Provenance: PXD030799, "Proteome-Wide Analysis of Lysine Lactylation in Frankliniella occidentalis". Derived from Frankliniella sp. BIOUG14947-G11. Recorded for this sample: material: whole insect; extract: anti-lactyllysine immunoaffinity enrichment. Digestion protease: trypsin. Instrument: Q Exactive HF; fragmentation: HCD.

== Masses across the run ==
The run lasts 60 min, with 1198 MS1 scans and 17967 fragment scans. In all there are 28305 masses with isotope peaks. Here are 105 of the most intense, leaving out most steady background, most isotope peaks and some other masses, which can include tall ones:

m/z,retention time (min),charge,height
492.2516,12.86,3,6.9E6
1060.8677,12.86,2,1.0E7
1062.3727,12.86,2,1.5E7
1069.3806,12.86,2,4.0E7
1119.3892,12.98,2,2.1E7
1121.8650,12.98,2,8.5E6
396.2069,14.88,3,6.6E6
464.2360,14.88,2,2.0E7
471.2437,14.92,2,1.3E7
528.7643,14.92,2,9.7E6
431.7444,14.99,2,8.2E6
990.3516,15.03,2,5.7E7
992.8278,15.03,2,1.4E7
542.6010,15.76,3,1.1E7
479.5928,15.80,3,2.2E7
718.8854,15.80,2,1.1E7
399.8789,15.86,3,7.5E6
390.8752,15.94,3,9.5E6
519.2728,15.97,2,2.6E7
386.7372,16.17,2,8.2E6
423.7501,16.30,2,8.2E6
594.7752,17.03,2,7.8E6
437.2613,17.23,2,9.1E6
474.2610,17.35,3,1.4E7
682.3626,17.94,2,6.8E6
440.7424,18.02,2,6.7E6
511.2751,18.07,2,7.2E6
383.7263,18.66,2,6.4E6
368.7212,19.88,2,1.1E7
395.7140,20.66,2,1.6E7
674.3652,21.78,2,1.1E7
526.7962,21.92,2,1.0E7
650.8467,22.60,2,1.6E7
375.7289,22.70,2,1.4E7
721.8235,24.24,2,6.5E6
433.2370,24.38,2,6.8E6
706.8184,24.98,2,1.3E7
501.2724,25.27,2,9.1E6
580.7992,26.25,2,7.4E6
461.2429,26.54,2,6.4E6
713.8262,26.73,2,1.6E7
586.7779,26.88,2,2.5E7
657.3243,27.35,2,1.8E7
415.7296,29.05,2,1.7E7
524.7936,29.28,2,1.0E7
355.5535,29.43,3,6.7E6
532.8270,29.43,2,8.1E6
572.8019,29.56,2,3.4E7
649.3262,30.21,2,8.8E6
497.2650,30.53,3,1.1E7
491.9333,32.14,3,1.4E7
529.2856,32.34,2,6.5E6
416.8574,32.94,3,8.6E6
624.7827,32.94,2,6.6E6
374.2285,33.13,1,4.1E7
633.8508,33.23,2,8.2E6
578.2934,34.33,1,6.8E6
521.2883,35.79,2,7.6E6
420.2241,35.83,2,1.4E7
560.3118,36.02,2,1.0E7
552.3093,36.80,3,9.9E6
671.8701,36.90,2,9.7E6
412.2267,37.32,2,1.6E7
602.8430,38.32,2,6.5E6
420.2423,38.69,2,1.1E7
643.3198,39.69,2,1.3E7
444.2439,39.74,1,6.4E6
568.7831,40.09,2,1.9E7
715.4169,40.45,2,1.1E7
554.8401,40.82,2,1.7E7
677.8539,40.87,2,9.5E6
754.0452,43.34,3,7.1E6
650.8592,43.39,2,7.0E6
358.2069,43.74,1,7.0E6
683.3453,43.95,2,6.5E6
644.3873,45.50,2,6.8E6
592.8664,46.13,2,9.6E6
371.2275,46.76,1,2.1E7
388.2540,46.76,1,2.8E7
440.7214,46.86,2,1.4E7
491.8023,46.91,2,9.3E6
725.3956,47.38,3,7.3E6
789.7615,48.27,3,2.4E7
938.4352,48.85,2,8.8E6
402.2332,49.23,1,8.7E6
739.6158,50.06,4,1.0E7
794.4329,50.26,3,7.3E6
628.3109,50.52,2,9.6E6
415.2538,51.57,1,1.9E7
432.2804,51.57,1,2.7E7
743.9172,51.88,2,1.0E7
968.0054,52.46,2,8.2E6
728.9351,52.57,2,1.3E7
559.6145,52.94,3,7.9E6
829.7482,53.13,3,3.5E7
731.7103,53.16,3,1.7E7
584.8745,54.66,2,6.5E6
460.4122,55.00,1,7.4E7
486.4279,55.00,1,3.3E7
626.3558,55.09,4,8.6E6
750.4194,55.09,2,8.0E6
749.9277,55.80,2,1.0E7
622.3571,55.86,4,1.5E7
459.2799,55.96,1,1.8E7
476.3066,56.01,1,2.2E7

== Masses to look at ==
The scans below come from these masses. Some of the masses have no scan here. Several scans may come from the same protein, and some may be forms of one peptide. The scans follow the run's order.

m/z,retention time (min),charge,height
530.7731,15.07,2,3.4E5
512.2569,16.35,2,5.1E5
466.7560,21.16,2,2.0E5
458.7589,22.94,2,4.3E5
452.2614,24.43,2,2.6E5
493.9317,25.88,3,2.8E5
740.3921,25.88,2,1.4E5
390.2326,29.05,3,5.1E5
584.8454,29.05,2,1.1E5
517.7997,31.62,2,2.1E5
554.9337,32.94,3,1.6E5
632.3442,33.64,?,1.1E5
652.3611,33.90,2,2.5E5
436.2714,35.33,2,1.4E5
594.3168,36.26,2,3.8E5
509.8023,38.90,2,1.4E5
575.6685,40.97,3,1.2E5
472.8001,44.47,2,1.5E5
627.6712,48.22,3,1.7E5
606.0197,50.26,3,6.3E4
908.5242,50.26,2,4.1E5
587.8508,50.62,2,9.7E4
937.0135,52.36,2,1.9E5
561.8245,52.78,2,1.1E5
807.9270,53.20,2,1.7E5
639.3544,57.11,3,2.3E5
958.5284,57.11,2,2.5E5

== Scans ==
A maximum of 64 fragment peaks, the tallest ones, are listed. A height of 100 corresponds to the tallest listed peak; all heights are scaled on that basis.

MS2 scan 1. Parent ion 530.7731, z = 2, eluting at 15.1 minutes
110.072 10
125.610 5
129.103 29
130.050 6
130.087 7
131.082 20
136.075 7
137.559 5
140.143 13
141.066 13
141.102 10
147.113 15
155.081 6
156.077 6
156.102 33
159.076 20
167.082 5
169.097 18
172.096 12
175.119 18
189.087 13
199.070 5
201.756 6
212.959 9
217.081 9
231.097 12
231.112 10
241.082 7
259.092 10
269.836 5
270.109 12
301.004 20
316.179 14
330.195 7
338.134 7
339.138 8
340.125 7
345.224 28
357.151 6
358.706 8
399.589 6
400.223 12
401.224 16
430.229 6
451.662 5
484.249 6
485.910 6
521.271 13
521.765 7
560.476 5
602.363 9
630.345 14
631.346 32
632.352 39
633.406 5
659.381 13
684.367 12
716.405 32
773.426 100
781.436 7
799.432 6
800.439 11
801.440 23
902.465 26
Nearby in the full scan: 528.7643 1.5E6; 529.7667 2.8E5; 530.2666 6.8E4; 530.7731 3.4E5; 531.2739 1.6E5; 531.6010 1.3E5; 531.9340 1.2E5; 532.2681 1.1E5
Rank 1: ASEGGGGK[Lactyl]GIR - 0.85
Source protein: Acetyl-CoA carboxylase isoform X1 (LOC113213728, A0A6J1T6Z1, Frankliniella occidentalis)
Labelled peaks:
* 131.082 = a2
* 141.066 = b2-H2O
* 159.076 = b2
* 175.119 = y1
* 270.109 = b3-H2O
* 330.195 = y6(2+)
* 345.224 = y3
* 358.706 = y7(2+)
* 521.765 = p-H2O(2+)
* 602.363 = y5
* 659.381 = y6
* 716.405 = y7
* 773.426 = y8
* 902.465 = y9

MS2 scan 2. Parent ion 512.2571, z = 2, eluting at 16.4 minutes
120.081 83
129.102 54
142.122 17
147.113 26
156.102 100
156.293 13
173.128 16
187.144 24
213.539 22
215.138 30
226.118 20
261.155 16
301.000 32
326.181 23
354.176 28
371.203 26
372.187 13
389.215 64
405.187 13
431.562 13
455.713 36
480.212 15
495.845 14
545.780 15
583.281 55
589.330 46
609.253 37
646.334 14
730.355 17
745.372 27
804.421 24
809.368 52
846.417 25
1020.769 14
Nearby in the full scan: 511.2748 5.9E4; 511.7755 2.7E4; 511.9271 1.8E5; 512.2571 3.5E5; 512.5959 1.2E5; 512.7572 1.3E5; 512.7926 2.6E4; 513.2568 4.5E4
Rank 1: LTK[Lactyl]EDAM[Oxidation]K - 0.90
Source protein: 60S ribosomal protein L11 (LOC113208398, A0A6J1SJL9, Frankliniella occidentalis)
Labelled peaks:
* 129.102 = y1-H2O
* 147.113 = y1
* 187.144 = a2
* 215.138 = b2
* 405.187 = y6(2+)
* 455.713 = y7(2+)
* 480.212 = y4
* 609.253 = y5
* 730.355 = b6
* 745.372 = y6-CH4SO
* 809.368 = y6
* 846.417 = y7-CH4SO

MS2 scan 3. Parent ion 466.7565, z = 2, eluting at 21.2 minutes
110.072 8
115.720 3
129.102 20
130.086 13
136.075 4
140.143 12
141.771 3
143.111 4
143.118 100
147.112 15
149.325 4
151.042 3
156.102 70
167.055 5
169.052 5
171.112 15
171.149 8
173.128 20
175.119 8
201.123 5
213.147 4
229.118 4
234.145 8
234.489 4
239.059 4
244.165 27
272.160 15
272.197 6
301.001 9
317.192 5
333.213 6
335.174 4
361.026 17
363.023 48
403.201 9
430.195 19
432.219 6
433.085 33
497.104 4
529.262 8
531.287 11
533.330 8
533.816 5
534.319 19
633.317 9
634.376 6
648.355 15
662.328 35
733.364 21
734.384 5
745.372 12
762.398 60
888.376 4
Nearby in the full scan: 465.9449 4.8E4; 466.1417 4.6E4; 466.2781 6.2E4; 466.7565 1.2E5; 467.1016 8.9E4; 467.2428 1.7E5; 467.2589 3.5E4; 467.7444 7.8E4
Rank 1: GINDK[Lactyl]VSK - 0.90
Source protein: long-chain-fatty-acid--CoA ligase (LOC113214927, A0A9C6X1Y3, Frankliniella occidentalis)
Labelled peaks:
* 129.102 = y1-H2O
* 130.086 = y1-NH3
* 143.118 = a2
* 147.112 = y1
* 171.112 = b2
* 234.145 = y2
* 333.213 = y3
* 430.195 = internal NDK[Lactyl]
* 529.262 = internal NDK[Lactyl]V
* 533.330 = y4
* 648.355 = y5
* 745.372 = y6-NH3
* 762.398 = y6

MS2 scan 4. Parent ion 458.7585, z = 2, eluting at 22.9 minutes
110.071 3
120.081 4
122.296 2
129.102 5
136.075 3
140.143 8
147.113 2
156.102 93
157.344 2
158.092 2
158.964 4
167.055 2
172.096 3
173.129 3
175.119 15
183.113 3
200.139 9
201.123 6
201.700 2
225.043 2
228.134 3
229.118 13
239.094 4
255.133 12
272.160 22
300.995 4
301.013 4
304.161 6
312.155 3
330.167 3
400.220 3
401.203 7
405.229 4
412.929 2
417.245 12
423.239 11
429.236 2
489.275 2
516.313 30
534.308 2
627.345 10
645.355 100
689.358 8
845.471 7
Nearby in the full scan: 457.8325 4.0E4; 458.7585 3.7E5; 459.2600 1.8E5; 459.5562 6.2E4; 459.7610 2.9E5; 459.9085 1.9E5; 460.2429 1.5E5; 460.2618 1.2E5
Rank 1: AK[Lactyl]EVLER - 0.90
Source protein: Sodium/potassium-transporting ATPase subunit alpha (LOC113210068, A0A6J1SYY3, Frankliniella occidentalis)
Labelled peaks:
* 158.092 = y1-NH3
* 175.119 = y1
* 201.123 = internal EV-CO
* 229.118 = internal EV
* 255.133 = b2-NH3
* 272.160 = b2
* 304.161 = y2
* 312.155 = internal K[Lactyl]E-H2O
* 330.167 = internal K[Lactyl]E
* 400.220 = y3-NH3
* 401.203 = b3
* 417.245 = y3
* 423.239 = y6(2+)
* 429.236 = internal K[Lactyl]EV
* 516.313 = y4
* 627.345 = y5-H2O
* 645.355 = y5
* 845.471 = y6

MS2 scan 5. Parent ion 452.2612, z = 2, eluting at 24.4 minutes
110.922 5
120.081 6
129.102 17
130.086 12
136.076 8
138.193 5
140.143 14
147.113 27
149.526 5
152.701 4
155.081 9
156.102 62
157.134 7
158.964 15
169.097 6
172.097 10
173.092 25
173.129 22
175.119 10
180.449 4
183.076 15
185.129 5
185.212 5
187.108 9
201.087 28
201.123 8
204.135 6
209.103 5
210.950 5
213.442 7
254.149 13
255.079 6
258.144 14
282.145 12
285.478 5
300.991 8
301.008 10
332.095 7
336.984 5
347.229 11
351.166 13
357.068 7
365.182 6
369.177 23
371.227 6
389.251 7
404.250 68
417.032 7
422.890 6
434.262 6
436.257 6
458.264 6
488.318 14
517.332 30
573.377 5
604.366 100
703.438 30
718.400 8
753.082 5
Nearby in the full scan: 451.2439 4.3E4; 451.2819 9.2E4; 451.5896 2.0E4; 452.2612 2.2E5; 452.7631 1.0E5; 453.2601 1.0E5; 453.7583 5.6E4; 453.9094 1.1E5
Rank 1: EAVSLGK[Lactyl]K - 0.90
Source protein: thioredoxin-disulfide reductase (NADPH) (LOC113201828, A0A6J1RX75, Frankliniella occidentalis)
Labelled peaks:
* 129.102 = y1-H2O
* 130.086 = y1-NH3
* 147.113 = y1
* 169.097 = internal VS-H2O
* 173.092 = a2
* 173.129 = internal SL-CO
* 183.076 = b2-H2O
* 187.108 = internal VS
* 201.087 = b2
* 201.123 = internal SL
* 258.144 = internal GK[Lactyl]
* 282.145 = b3-H2O
* 347.229 = y2
* 369.177 = b4-H2O
* 371.227 = internal LGK[Lactyl]
* 404.250 = y3
* 517.332 = y4
* 604.366 = y5
* 703.438 = y6

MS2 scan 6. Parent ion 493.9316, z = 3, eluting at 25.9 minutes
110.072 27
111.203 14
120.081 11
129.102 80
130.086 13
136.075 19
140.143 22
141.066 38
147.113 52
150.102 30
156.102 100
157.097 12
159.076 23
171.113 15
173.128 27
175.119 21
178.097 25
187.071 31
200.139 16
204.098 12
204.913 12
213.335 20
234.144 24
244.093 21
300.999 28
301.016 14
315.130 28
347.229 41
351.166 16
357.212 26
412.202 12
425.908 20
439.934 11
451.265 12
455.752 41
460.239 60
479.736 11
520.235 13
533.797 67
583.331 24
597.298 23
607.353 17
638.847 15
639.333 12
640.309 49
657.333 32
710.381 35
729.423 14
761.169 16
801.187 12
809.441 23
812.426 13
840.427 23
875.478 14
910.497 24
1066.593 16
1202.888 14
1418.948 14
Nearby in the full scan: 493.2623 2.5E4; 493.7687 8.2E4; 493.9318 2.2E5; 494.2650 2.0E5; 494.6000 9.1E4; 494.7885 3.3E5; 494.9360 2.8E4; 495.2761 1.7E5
Rank 1: ADQVGVK[Lactyl]LHPESK - 0.90
Source protein: thioredoxin-disulfide reductase (NADPH) (LOC113201828, A0A6J1RX75, Frankliniella occidentalis)
Labelled peaks:
* 110.072 = imm(H)
* 129.102 = y1-H2O
* 130.086 = y1-NH3
* 147.113 = y1
* 159.076 = a2
* 187.071 = b2
* 234.144 = y2
* 315.130 = b3
* 357.212 = internal GVK[Lactyl]
* 451.265 = internal K[Lactyl]LH
* 455.752 = y7(2+)
* 460.239 = y4
* 533.797 = y9(2+)
* 583.331 = y10(2+)
* 597.298 = y5
* 638.847 = y11-NH3(2+)
* 710.381 = y6
* 910.497 = y7
* 1066.593 = y9

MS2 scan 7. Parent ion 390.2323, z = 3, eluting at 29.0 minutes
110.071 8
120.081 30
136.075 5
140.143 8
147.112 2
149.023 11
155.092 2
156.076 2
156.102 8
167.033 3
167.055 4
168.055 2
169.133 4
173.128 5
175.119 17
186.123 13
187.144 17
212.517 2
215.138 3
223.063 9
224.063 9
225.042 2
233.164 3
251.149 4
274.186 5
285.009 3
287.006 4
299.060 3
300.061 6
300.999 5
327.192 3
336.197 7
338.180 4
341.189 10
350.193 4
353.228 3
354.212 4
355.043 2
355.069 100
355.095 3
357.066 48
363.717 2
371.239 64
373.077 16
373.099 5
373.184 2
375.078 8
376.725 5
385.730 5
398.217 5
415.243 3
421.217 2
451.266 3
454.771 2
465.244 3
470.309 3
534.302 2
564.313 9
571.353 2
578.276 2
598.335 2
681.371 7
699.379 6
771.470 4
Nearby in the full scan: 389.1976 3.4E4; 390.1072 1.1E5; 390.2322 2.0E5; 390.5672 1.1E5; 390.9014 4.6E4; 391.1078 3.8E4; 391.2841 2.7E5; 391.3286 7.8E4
Rank 1: FLHK[Lactyl]TVPVR - 0.90
Source protein: thioredoxin-disulfide reductase (NADPH) (LOC113201828, A0A6J1RX75, Frankliniella occidentalis)
Labelled peaks:
* 110.071 = imm(H)
* 120.081 = imm(F)
* 175.119 = y1
* 186.123 = y3(2+)
* 233.164 = a2
* 274.186 = y2
* 341.189 = b5-H2O(2+)
* 350.193 = b5(2+)
* 353.228 = y3-H2O
* 354.212 = y3-NH3
* 371.239 = y3
* 398.217 = b3
* 451.266 = internal LHK[Lactyl]
* 454.771 = y7(2+)
* 470.309 = y4
* 571.353 = y5
* 598.335 = b4
* 681.371 = b5-H2O
* 699.379 = b5
* 771.470 = y6

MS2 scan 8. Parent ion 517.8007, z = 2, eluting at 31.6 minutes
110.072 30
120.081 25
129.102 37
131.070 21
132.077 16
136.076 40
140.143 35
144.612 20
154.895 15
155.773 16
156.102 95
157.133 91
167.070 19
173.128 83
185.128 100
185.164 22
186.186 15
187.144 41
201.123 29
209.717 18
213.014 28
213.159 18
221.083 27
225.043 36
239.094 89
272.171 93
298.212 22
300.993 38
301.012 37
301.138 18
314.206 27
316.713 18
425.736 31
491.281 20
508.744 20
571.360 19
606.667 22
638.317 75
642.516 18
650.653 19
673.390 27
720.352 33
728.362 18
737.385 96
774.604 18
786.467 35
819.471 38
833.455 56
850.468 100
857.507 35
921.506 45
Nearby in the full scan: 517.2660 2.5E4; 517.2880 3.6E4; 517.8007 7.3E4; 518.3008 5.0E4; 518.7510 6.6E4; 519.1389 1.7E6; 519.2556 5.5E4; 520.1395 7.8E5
Rank 1: LALVM[Oxidation]K[Lactyl]SGK - 0.85
Source protein: Large ribosomal subunit protein eL30 (LOC113216773, A0A6J1TFW8, Frankliniella occidentalis)
Labelled peaks:
* 129.102 = y1-H2O
* 157.133 = a2
* 185.128 = b2
* 298.212 = b3
* 425.736 = y7(2+)
* 491.281 = y4
* 638.317 = y5
* 673.390 = y6-CH4SO
* 720.352 = y6-NH3
* 737.385 = y6
* 786.467 = y7-CH4SO
* 850.468 = y7
* 857.507 = y8-CH4SO
* 921.506 = y8

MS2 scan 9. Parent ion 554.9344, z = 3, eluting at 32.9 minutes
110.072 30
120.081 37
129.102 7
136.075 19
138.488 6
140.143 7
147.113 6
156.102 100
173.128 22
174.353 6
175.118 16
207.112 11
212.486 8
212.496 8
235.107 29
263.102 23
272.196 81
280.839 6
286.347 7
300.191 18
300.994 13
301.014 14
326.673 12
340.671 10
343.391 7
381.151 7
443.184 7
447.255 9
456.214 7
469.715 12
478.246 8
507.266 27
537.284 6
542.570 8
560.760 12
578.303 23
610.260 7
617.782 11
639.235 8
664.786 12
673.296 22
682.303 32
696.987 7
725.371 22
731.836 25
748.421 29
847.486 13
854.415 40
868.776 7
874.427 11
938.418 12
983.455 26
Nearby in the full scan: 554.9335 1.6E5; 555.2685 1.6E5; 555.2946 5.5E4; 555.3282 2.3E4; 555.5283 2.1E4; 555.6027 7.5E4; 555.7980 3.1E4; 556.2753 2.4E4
Rank 1: K[Lactyl]VENHEEFANAFR - 0.90
Source protein: Acetyl-CoA carboxylase isoform X1 (LOC113213728, A0A6J1T6Z1, Frankliniella occidentalis)
Labelled peaks:
* 110.072 = imm(H)
* 120.081 = imm(F)
* 173.128 = a1
* 175.118 = y1
* 272.196 = a2
* 300.191 = b2
* 340.671 = b5(2+)
* 381.151 = internal ENH
* 469.715 = b7(2+)
* 507.266 = y4
* 560.760 = y9(2+)
* 578.303 = y5
* 617.782 = y10(2+)
* 673.296 = y11-H2O(2+)
* 682.303 = y11(2+)
* 725.371 = y6
* 731.836 = y12(2+)
* 854.415 = y7
* 938.418 = b7
* 983.455 = y8

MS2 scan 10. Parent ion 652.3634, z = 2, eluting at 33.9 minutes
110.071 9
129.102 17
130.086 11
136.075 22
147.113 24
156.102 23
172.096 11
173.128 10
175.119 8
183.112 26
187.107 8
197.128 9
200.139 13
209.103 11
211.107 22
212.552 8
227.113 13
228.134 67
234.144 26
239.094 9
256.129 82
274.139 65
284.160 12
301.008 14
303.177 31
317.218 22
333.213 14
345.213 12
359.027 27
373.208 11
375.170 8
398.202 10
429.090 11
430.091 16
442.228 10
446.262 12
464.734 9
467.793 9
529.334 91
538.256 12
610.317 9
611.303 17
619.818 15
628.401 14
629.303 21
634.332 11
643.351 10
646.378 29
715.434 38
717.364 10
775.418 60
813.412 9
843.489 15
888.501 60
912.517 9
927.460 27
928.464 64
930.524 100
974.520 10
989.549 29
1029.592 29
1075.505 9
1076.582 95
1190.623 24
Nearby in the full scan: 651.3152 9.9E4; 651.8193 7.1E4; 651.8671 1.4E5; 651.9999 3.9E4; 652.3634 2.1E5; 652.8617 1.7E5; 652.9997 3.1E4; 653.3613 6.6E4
Rank 1: SSVVSQSVPVVSK as its M+1 isotope - 0.90
Source protein: Uncharacterized protein LOC113208077 (LOC113208077, A0A6J1SN44, Frankliniella occidentalis)
Labelled peaks:
* 129.102 = y1-H2O
* 130.086 = y1-NH3
* 147.113 = y1
* 234.144 = y2
* 256.129 = b3-H2O
* 274.139 = b3
* 284.160 = internal SVP
* 333.213 = y3
* 345.213 = a4
* 373.208 = b4
* 442.228 = b5-H2O
* 529.334 = y5
* 628.401 = y6
* 643.351 = p-NH3(2+)
* 715.434 = y7
* 843.489 = y8
* 912.517 = y9-H2O
* 930.524 = y9
* 1029.592 = y10

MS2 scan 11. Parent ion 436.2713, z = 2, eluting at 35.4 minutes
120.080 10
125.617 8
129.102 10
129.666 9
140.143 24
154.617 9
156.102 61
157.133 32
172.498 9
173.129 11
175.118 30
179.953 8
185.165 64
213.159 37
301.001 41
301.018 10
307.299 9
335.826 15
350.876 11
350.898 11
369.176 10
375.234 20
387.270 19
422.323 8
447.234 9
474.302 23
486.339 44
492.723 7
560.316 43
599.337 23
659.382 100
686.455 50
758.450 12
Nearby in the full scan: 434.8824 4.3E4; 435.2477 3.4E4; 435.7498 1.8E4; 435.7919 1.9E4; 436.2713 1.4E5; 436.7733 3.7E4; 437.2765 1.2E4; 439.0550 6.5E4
Rank 1: LVANVK[Lactyl]R - 0.90; or IVVNLTGR - 0.05
Source protein: RNA exonuclease 4 (LOC113211831, A0A6J1SY04, Frankliniella occidentalis)
Labelled peaks (first sequence):
* 175.118 = y1
* 185.165 = a2
* 213.159 = b2
* 375.234 = y2
* 474.302 = y3
* 659.382 = y5
* 758.450 = y6

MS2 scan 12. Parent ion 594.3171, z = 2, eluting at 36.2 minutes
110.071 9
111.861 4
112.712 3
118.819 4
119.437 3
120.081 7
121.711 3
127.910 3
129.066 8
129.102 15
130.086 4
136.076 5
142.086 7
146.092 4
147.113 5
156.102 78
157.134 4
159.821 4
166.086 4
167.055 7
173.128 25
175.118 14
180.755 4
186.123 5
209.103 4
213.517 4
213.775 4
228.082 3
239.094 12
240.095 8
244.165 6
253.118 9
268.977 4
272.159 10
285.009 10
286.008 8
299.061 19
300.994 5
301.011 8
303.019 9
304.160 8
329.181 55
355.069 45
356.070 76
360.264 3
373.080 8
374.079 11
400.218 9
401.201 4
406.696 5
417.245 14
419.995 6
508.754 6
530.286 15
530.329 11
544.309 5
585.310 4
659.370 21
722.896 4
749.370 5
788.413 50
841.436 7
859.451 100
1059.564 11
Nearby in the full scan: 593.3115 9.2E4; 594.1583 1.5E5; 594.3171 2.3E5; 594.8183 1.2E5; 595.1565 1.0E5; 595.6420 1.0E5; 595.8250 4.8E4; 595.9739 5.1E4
Rank 1: GAK[Lactyl]AEEILER - 0.90
Source protein: 60S ribosomal protein L11 (LOC113208398, A0A6J1SJL9, Frankliniella occidentalis)
Labelled peaks:
* 129.066 = b2
* 175.118 = y1
* 304.160 = y2
* 329.181 = b3
* 400.218 = b4
* 401.201 = internal K[Lactyl]AE
* 417.245 = y3
* 530.286 = y8(2+)
* 530.329 = y4
* 585.310 = p-H2O(2+)
* 659.370 = y5
* 788.413 = y6
* 841.436 = y7-H2O
* 859.451 = y7
* 1059.564 = y8

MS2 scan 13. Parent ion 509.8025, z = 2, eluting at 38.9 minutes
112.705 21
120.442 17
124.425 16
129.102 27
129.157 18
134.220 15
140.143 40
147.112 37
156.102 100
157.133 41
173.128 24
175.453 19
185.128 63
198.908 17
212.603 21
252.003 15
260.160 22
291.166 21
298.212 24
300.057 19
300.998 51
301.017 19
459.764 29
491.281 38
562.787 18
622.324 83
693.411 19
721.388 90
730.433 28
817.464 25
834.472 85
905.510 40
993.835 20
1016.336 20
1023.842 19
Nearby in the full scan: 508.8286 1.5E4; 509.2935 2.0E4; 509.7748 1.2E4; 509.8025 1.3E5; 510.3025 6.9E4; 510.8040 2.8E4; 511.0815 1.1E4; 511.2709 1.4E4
Relative to scan 8, this peptide measures about 16.00 Da lighter. Recurring here: scan 8's b2, b3 and y4. Moved by the same mass: scan 8's y5 to 622.324, y6 to 721.388, y7 to 834.472, y8 to 905.510.
Rank 1: LALVMK[Lactyl]SGK - 0.90
Source protein: Large ribosomal subunit protein eL30 (LOC113216773, A0A6J1TFW8, Frankliniella occidentalis)
Labelled peaks:
* 129.102 = y1-H2O
* 147.112 = y1
* 157.133 = a2
* 185.128 = b2
* 291.166 = y3
* 298.212 = b3
* 491.281 = y4
* 622.324 = y5
* 721.388 = y6
* 834.472 = y7
* 905.510 = y8

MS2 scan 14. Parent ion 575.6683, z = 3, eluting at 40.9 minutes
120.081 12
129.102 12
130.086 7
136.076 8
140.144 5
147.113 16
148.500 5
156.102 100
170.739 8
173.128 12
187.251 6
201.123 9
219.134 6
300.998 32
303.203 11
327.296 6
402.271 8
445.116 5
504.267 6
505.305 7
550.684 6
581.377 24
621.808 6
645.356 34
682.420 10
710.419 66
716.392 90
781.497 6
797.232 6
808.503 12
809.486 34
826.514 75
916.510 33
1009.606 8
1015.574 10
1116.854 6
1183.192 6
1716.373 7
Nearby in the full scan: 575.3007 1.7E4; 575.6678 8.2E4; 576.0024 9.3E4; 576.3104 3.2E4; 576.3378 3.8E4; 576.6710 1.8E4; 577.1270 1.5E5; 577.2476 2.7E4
Rank 1: RPLTLEVK[Lactyl]ADQVGVK - 0.90
Source protein: thioredoxin-disulfide reductase (NADPH) (LOC113201828, A0A6J1RX75, Frankliniella occidentalis)
Labelled peaks:
* 129.102 = y1-H2O
* 130.086 = y1-NH3
* 147.113 = y1
* 303.203 = y3
* 402.271 = y4
* 505.305 = b8(2+)
* 581.377 = b5
* 645.356 = y6
* 682.420 = a6
* 710.419 = b6
* 716.392 = y7
* 781.497 = a7
* 809.486 = b7
* 916.510 = y8
* 1009.606 = b8
* 1015.574 = y9

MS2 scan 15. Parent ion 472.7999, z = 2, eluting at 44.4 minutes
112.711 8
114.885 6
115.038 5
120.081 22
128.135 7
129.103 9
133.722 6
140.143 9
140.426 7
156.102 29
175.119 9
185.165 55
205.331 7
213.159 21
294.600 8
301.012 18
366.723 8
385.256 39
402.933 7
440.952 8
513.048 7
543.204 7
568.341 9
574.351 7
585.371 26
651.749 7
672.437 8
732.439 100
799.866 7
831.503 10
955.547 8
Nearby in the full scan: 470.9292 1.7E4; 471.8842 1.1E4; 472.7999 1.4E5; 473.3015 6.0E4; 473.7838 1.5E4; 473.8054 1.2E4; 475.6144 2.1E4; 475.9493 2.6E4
Rank 1: LVFK[Lactyl]PIR - 0.90
Source protein: long-chain-fatty-acid--CoA ligase (LOC113214927, A0A9C6X1Y3, Frankliniella occidentalis)
Labelled peaks:
* 120.081 = imm(F)
* 175.119 = y1
* 185.165 = a2
* 213.159 = b2
* 366.723 = y5(2+)
* 385.256 = y3
* 568.341 = y4-NH3
* 585.371 = y4
* 732.439 = y5
* 831.503 = y6

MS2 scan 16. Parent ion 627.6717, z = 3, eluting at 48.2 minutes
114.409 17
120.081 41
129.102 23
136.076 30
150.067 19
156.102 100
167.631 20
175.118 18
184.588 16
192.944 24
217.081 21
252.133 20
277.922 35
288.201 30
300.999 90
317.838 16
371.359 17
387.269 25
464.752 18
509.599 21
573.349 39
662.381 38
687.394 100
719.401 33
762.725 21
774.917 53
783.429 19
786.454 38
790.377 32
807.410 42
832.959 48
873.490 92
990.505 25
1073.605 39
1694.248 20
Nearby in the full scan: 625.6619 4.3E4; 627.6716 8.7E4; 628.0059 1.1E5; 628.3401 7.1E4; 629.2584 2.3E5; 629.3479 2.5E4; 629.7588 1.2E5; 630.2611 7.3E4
Rank 1: ESVQNHIK[Lactyl]SVNWVLR - 0.90
Source protein: thioredoxin-disulfide reductase (NADPH) (LOC113201828, A0A6J1RX75, Frankliniella occidentalis)
Labelled peaks:
* 175.118 = y1
* 217.081 = b2
* 288.201 = y2
* 387.269 = y3
* 573.349 = y4
* 662.381 = y10(2+)
* 687.394 = y5
* 719.401 = y11(2+)
* 774.917 = y12-NH3(2+)
* 783.429 = y12(2+)
* 786.454 = y6
* 790.377 = b7-H2O
* 832.959 = y13(2+)
* 873.490 = y7
* 990.505 = b8-H2O
* 1073.605 = y8

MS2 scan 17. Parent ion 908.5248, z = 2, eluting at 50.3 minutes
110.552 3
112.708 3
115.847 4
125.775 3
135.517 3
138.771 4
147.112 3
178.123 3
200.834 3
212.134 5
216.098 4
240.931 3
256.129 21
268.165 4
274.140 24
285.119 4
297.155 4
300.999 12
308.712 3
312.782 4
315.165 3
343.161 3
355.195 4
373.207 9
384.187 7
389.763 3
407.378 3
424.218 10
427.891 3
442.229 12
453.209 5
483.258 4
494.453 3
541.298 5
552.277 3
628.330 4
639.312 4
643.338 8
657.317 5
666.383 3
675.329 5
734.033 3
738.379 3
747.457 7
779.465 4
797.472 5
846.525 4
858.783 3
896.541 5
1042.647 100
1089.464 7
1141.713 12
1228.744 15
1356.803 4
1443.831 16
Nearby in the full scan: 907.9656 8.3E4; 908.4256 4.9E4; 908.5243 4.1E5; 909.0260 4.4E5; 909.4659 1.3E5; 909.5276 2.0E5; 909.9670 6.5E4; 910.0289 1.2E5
Rank 1: SSVVSQSVPVVSK[Lactyl]TIVK - 0.85
Source protein: Uncharacterized protein LOC113208077 (LOC113208077, A0A6J1SN44, Frankliniella occidentalis)
Labelled peaks:
* 147.112 = y1
* 216.098 = internal SQ
* 256.129 = b3-H2O
* 274.140 = b3
* 297.155 = internal VSQ-H2O
* 315.165 = internal VSQ
* 355.195 = b4-H2O
* 373.207 = b4
* 442.229 = b5-H2O
* 657.317 = b7-H2O
* 675.329 = b7
* 747.457 = y6
* 846.525 = y7
* 1042.647 = y9
* 1141.713 = y10
* 1228.744 = y11
* 1356.803 = y12
* 1443.831 = y13

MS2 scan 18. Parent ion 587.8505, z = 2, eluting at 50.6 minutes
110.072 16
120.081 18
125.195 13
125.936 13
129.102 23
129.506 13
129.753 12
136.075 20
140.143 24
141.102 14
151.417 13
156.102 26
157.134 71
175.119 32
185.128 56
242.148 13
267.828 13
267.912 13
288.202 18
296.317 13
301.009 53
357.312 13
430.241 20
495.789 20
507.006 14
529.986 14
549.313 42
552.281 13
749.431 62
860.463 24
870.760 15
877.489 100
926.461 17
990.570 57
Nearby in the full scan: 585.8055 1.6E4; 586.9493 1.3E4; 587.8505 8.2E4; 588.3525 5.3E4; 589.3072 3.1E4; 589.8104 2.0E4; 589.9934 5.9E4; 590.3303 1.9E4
Rank 1: ALLQK[Lactyl]NFLR - 0.90
Source protein: ABC transporter G family member 20-like (LOC127750307, A0A9C6XQJ8, Frankliniella occidentalis)
Labelled peaks:
* 120.081 = imm(F)
* 157.134 = a2
* 175.119 = y1
* 185.128 = b2
* 242.148 = internal LQ
* 288.202 = y2
* 495.789 = y7(2+)
* 549.313 = y4
* 749.431 = y5
* 860.463 = y6-NH3
* 877.489 = y6
* 990.570 = y7

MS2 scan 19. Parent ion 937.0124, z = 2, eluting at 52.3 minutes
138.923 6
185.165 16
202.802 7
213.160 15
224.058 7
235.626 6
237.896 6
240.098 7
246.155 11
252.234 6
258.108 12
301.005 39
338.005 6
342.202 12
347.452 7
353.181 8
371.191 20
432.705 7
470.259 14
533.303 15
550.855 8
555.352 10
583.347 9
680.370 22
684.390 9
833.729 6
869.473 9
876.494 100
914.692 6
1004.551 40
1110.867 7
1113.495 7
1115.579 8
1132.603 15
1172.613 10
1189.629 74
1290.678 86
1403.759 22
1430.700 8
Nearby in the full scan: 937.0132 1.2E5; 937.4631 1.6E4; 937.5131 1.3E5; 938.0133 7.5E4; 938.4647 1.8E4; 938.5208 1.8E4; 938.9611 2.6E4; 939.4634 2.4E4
Rank 1: VLEQLTGQQPVFSK[Lactyl]AR - 0.90
Source protein: 60S ribosomal protein L11 (LOC113208398, A0A6J1SJL9, Frankliniella occidentalis)
Labelled peaks:
* 185.165 = a2
* 213.160 = b2
* 240.098 = internal EQ-H2O
* 246.155 = y2
* 258.108 = internal EQ
* 342.202 = b3
* 353.181 = internal LEQ-H2O
* 371.191 = internal LEQ
* 470.259 = b4
* 533.303 = y4
* 555.352 = a5
* 583.347 = b5
* 680.370 = y5
* 684.390 = b6
* 869.473 = b8
* 876.494 = y7
* 1004.551 = y8
* 1115.579 = y9-NH3
* 1132.603 = y9
* 1172.613 = y10-NH3
* 1189.629 = y10
* 1290.678 = y11
* 1403.759 = y12

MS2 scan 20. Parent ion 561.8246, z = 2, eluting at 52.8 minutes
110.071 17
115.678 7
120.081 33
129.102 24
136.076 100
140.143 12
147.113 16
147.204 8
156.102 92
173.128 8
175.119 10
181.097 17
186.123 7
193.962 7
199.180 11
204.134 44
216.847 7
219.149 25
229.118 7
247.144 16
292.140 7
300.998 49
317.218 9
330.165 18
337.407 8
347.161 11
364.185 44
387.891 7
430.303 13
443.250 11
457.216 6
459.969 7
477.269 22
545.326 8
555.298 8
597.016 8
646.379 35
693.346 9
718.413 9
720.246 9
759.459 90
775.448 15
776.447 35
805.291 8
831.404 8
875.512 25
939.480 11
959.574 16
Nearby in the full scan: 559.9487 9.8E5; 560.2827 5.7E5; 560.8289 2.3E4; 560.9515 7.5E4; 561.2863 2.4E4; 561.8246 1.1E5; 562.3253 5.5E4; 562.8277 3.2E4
Rank 1: YK[Lactyl]ITDIIGK - 0.90
Source protein: Acetyl-CoA carboxylase isoform X1 (LOC113213728, A0A6J1T6Z1, Frankliniella occidentalis)
Labelled peaks:
* 129.102 = y1-H2O
* 136.076 = imm(Y)
* 147.113 = y1
* 186.123 = y2-H2O
* 204.134 = y2
* 229.118 = internal DI
* 317.218 = y3
* 330.165 = internal ITD
* 347.161 = b2-NH3
* 364.185 = b2
* 430.303 = y4
* 443.250 = internal ITDI
* 477.269 = b3
* 545.326 = y5
* 646.379 = y6
* 693.346 = b5
* 759.459 = y7
* 959.574 = y8

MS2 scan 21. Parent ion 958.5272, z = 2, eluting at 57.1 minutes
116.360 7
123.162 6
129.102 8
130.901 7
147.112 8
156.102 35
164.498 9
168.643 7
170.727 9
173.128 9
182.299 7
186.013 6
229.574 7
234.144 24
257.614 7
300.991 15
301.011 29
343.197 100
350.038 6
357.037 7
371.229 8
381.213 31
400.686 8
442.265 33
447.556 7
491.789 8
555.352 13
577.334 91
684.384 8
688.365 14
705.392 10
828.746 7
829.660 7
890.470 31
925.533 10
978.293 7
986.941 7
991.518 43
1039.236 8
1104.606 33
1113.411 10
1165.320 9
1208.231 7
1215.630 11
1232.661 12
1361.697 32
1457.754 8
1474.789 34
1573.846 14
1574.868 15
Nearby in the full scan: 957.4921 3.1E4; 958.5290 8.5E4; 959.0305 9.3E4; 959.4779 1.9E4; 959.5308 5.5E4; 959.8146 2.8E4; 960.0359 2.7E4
Rank 1: AAK[Lactyl]VLEQLTGQQPVFSK - 0.90
Source protein: 60S ribosomal protein L11 (LOC113208398, A0A6J1SJL9, Frankliniella occidentalis)
Labelled peaks:
* 129.102 = y1-H2O
* 147.112 = y1
* 234.144 = y2
* 343.197 = b3
* 371.229 = internal AK[Lactyl]V
* 381.213 = y3
* 442.265 = b4
* 555.352 = b5
* 577.334 = y5
* 688.365 = y6-NH3
* 705.392 = y6
* 890.470 = y8
* 925.533 = b8
* 991.518 = y9
* 1104.606 = y10
* 1215.630 = y11-NH3
* 1232.661 = y11
* 1361.697 = y12
* 1457.754 = y13-NH3
* 1474.789 = y13
* 1573.846 = y14

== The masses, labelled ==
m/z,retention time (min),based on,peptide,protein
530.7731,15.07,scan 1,ASEGGGGK[Lactyl]GIR,Acetyl-CoA carboxylase isoform X1 (A0A6J1T6Z1)
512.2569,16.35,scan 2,LTK[Lactyl]EDAM[Oxidation]K,60S ribosomal protein L11 (A0A6J1SJL9)
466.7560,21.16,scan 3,GINDK[Lactyl]VSK,long-chain-fatty-acid--CoA ligase (A0A9C6X1Y3)
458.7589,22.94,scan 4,AK[Lactyl]EVLER,Sodium/potassium-transporting ATPase subunit alpha (A0A6J1SYY3)
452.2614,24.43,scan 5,EAVSLGK[Lactyl]K,thioredoxin-disulfide reductase (NADPH) (A0A6J1RX75)
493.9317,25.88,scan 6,ADQVGVK[Lactyl]LHPESK,thioredoxin-disulfide reductase (NADPH) (A0A6J1RX75)
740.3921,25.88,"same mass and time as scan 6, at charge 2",ADQVGVK[Lactyl]LHPESK,thioredoxin-disulfide reductase (NADPH) (A0A6J1RX75)
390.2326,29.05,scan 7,FLHK[Lactyl]TVPVR,thioredoxin-disulfide reductase (NADPH) (A0A6J1RX75)
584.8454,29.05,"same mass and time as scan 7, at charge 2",FLHK[Lactyl]TVPVR,thioredoxin-disulfide reductase (NADPH) (A0A6J1RX75)
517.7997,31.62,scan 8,LALVM[Oxidation]K[Lactyl]SGK,Large ribosomal subunit protein eL30 (A0A6J1TFW8)
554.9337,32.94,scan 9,K[Lactyl]VENHEEFANAFR,Acetyl-CoA carboxylase isoform X1 (A0A6J1T6Z1)
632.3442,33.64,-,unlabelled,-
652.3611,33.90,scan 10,SSVVSQSVPVVSK as its M+1 isotope,Uncharacterized protein LOC113208077 (A0A6J1SN44)
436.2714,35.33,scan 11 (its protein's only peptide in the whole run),LVANVK[Lactyl]R,RNA exonuclease 4 (A0A6J1SY04) (rests on one peptide)
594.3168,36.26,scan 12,GAK[Lactyl]AEEILER,60S ribosomal protein L11 (A0A6J1SJL9)
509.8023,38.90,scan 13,LALVMK[Lactyl]SGK,Large ribosomal subunit protein eL30 (A0A6J1TFW8)
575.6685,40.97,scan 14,RPLTLEVK[Lactyl]ADQVGVK,thioredoxin-disulfide reductase (NADPH) (A0A6J1RX75)
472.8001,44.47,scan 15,LVFK[Lactyl]PIR,long-chain-fatty-acid--CoA ligase (A0A9C6X1Y3)
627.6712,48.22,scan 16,ESVQNHIK[Lactyl]SVNWVLR,thioredoxin-disulfide reductase (NADPH) (A0A6J1RX75)
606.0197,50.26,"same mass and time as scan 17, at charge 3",SSVVSQSVPVVSK[Lactyl]TIVK,Uncharacterized protein LOC113208077 (A0A6J1SN44)
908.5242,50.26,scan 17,SSVVSQSVPVVSK[Lactyl]TIVK,Uncharacterized protein LOC113208077 (A0A6J1SN44)
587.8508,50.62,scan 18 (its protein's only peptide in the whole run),ALLQK[Lactyl]NFLR,ABC transporter G family member 20-like (A0A9C6XQJ8) (rests on one peptide)
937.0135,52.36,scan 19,VLEQLTGQQPVFSK[Lactyl]AR,60S ribosomal protein L11 (A0A6J1SJL9)
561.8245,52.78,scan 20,YK[Lactyl]ITDIIGK,Acetyl-CoA carboxylase isoform X1 (A0A6J1T6Z1)
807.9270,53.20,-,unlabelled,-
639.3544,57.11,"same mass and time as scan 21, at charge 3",AAK[Lactyl]VLEQLTGQQPVFSK,60S ribosomal protein L11 (A0A6J1SJL9)
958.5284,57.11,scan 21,AAK[Lactyl]VLEQLTGQQPVFSK,60S ribosomal protein L11 (A0A6J1SJL9)

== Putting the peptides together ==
- Scans 1, 9 and 20: 3 peptides of Acetyl-CoA carboxylase isoform X1 (LOC113213728, A0A6J1T6Z1, Frankliniella occidentalis). These scans cover residues 295-318 and 1748-1756 of its 2313 residues.
- Scans 2, 12, 19 and 21: 4 peptides of 60S ribosomal protein L11 (LOC113208398, A0A6J1SJL9, Frankliniella occidentalis). These scans cover residues 44-62, 84-93 and 165-172 of its 187 residues.
- Scans 3 and 15: 2 peptides of long-chain-fatty-acid--CoA ligase (LOC113214927, A0A9C6X1Y3, Frankliniella occidentalis). These scans cover residues 392-399 and 431-437 of its 718 residues.
- Scans 5, 6, 7, 14 and 16: 5 peptides of thioredoxin-disulfide reductase (NADPH) (LOC113201828, A0A6J1RX75, Frankliniella occidentalis). These scans cover residues 72-79, 147-161, 291-299 and 335-355 of its 539 residues.
- Scans 10 and 17: 2 peptides of Uncharacterized protein LOC113208077 (LOC113208077, A0A6J1SN44, Frankliniella occidentalis). These scans cover residues 56-72 of its 301 residues.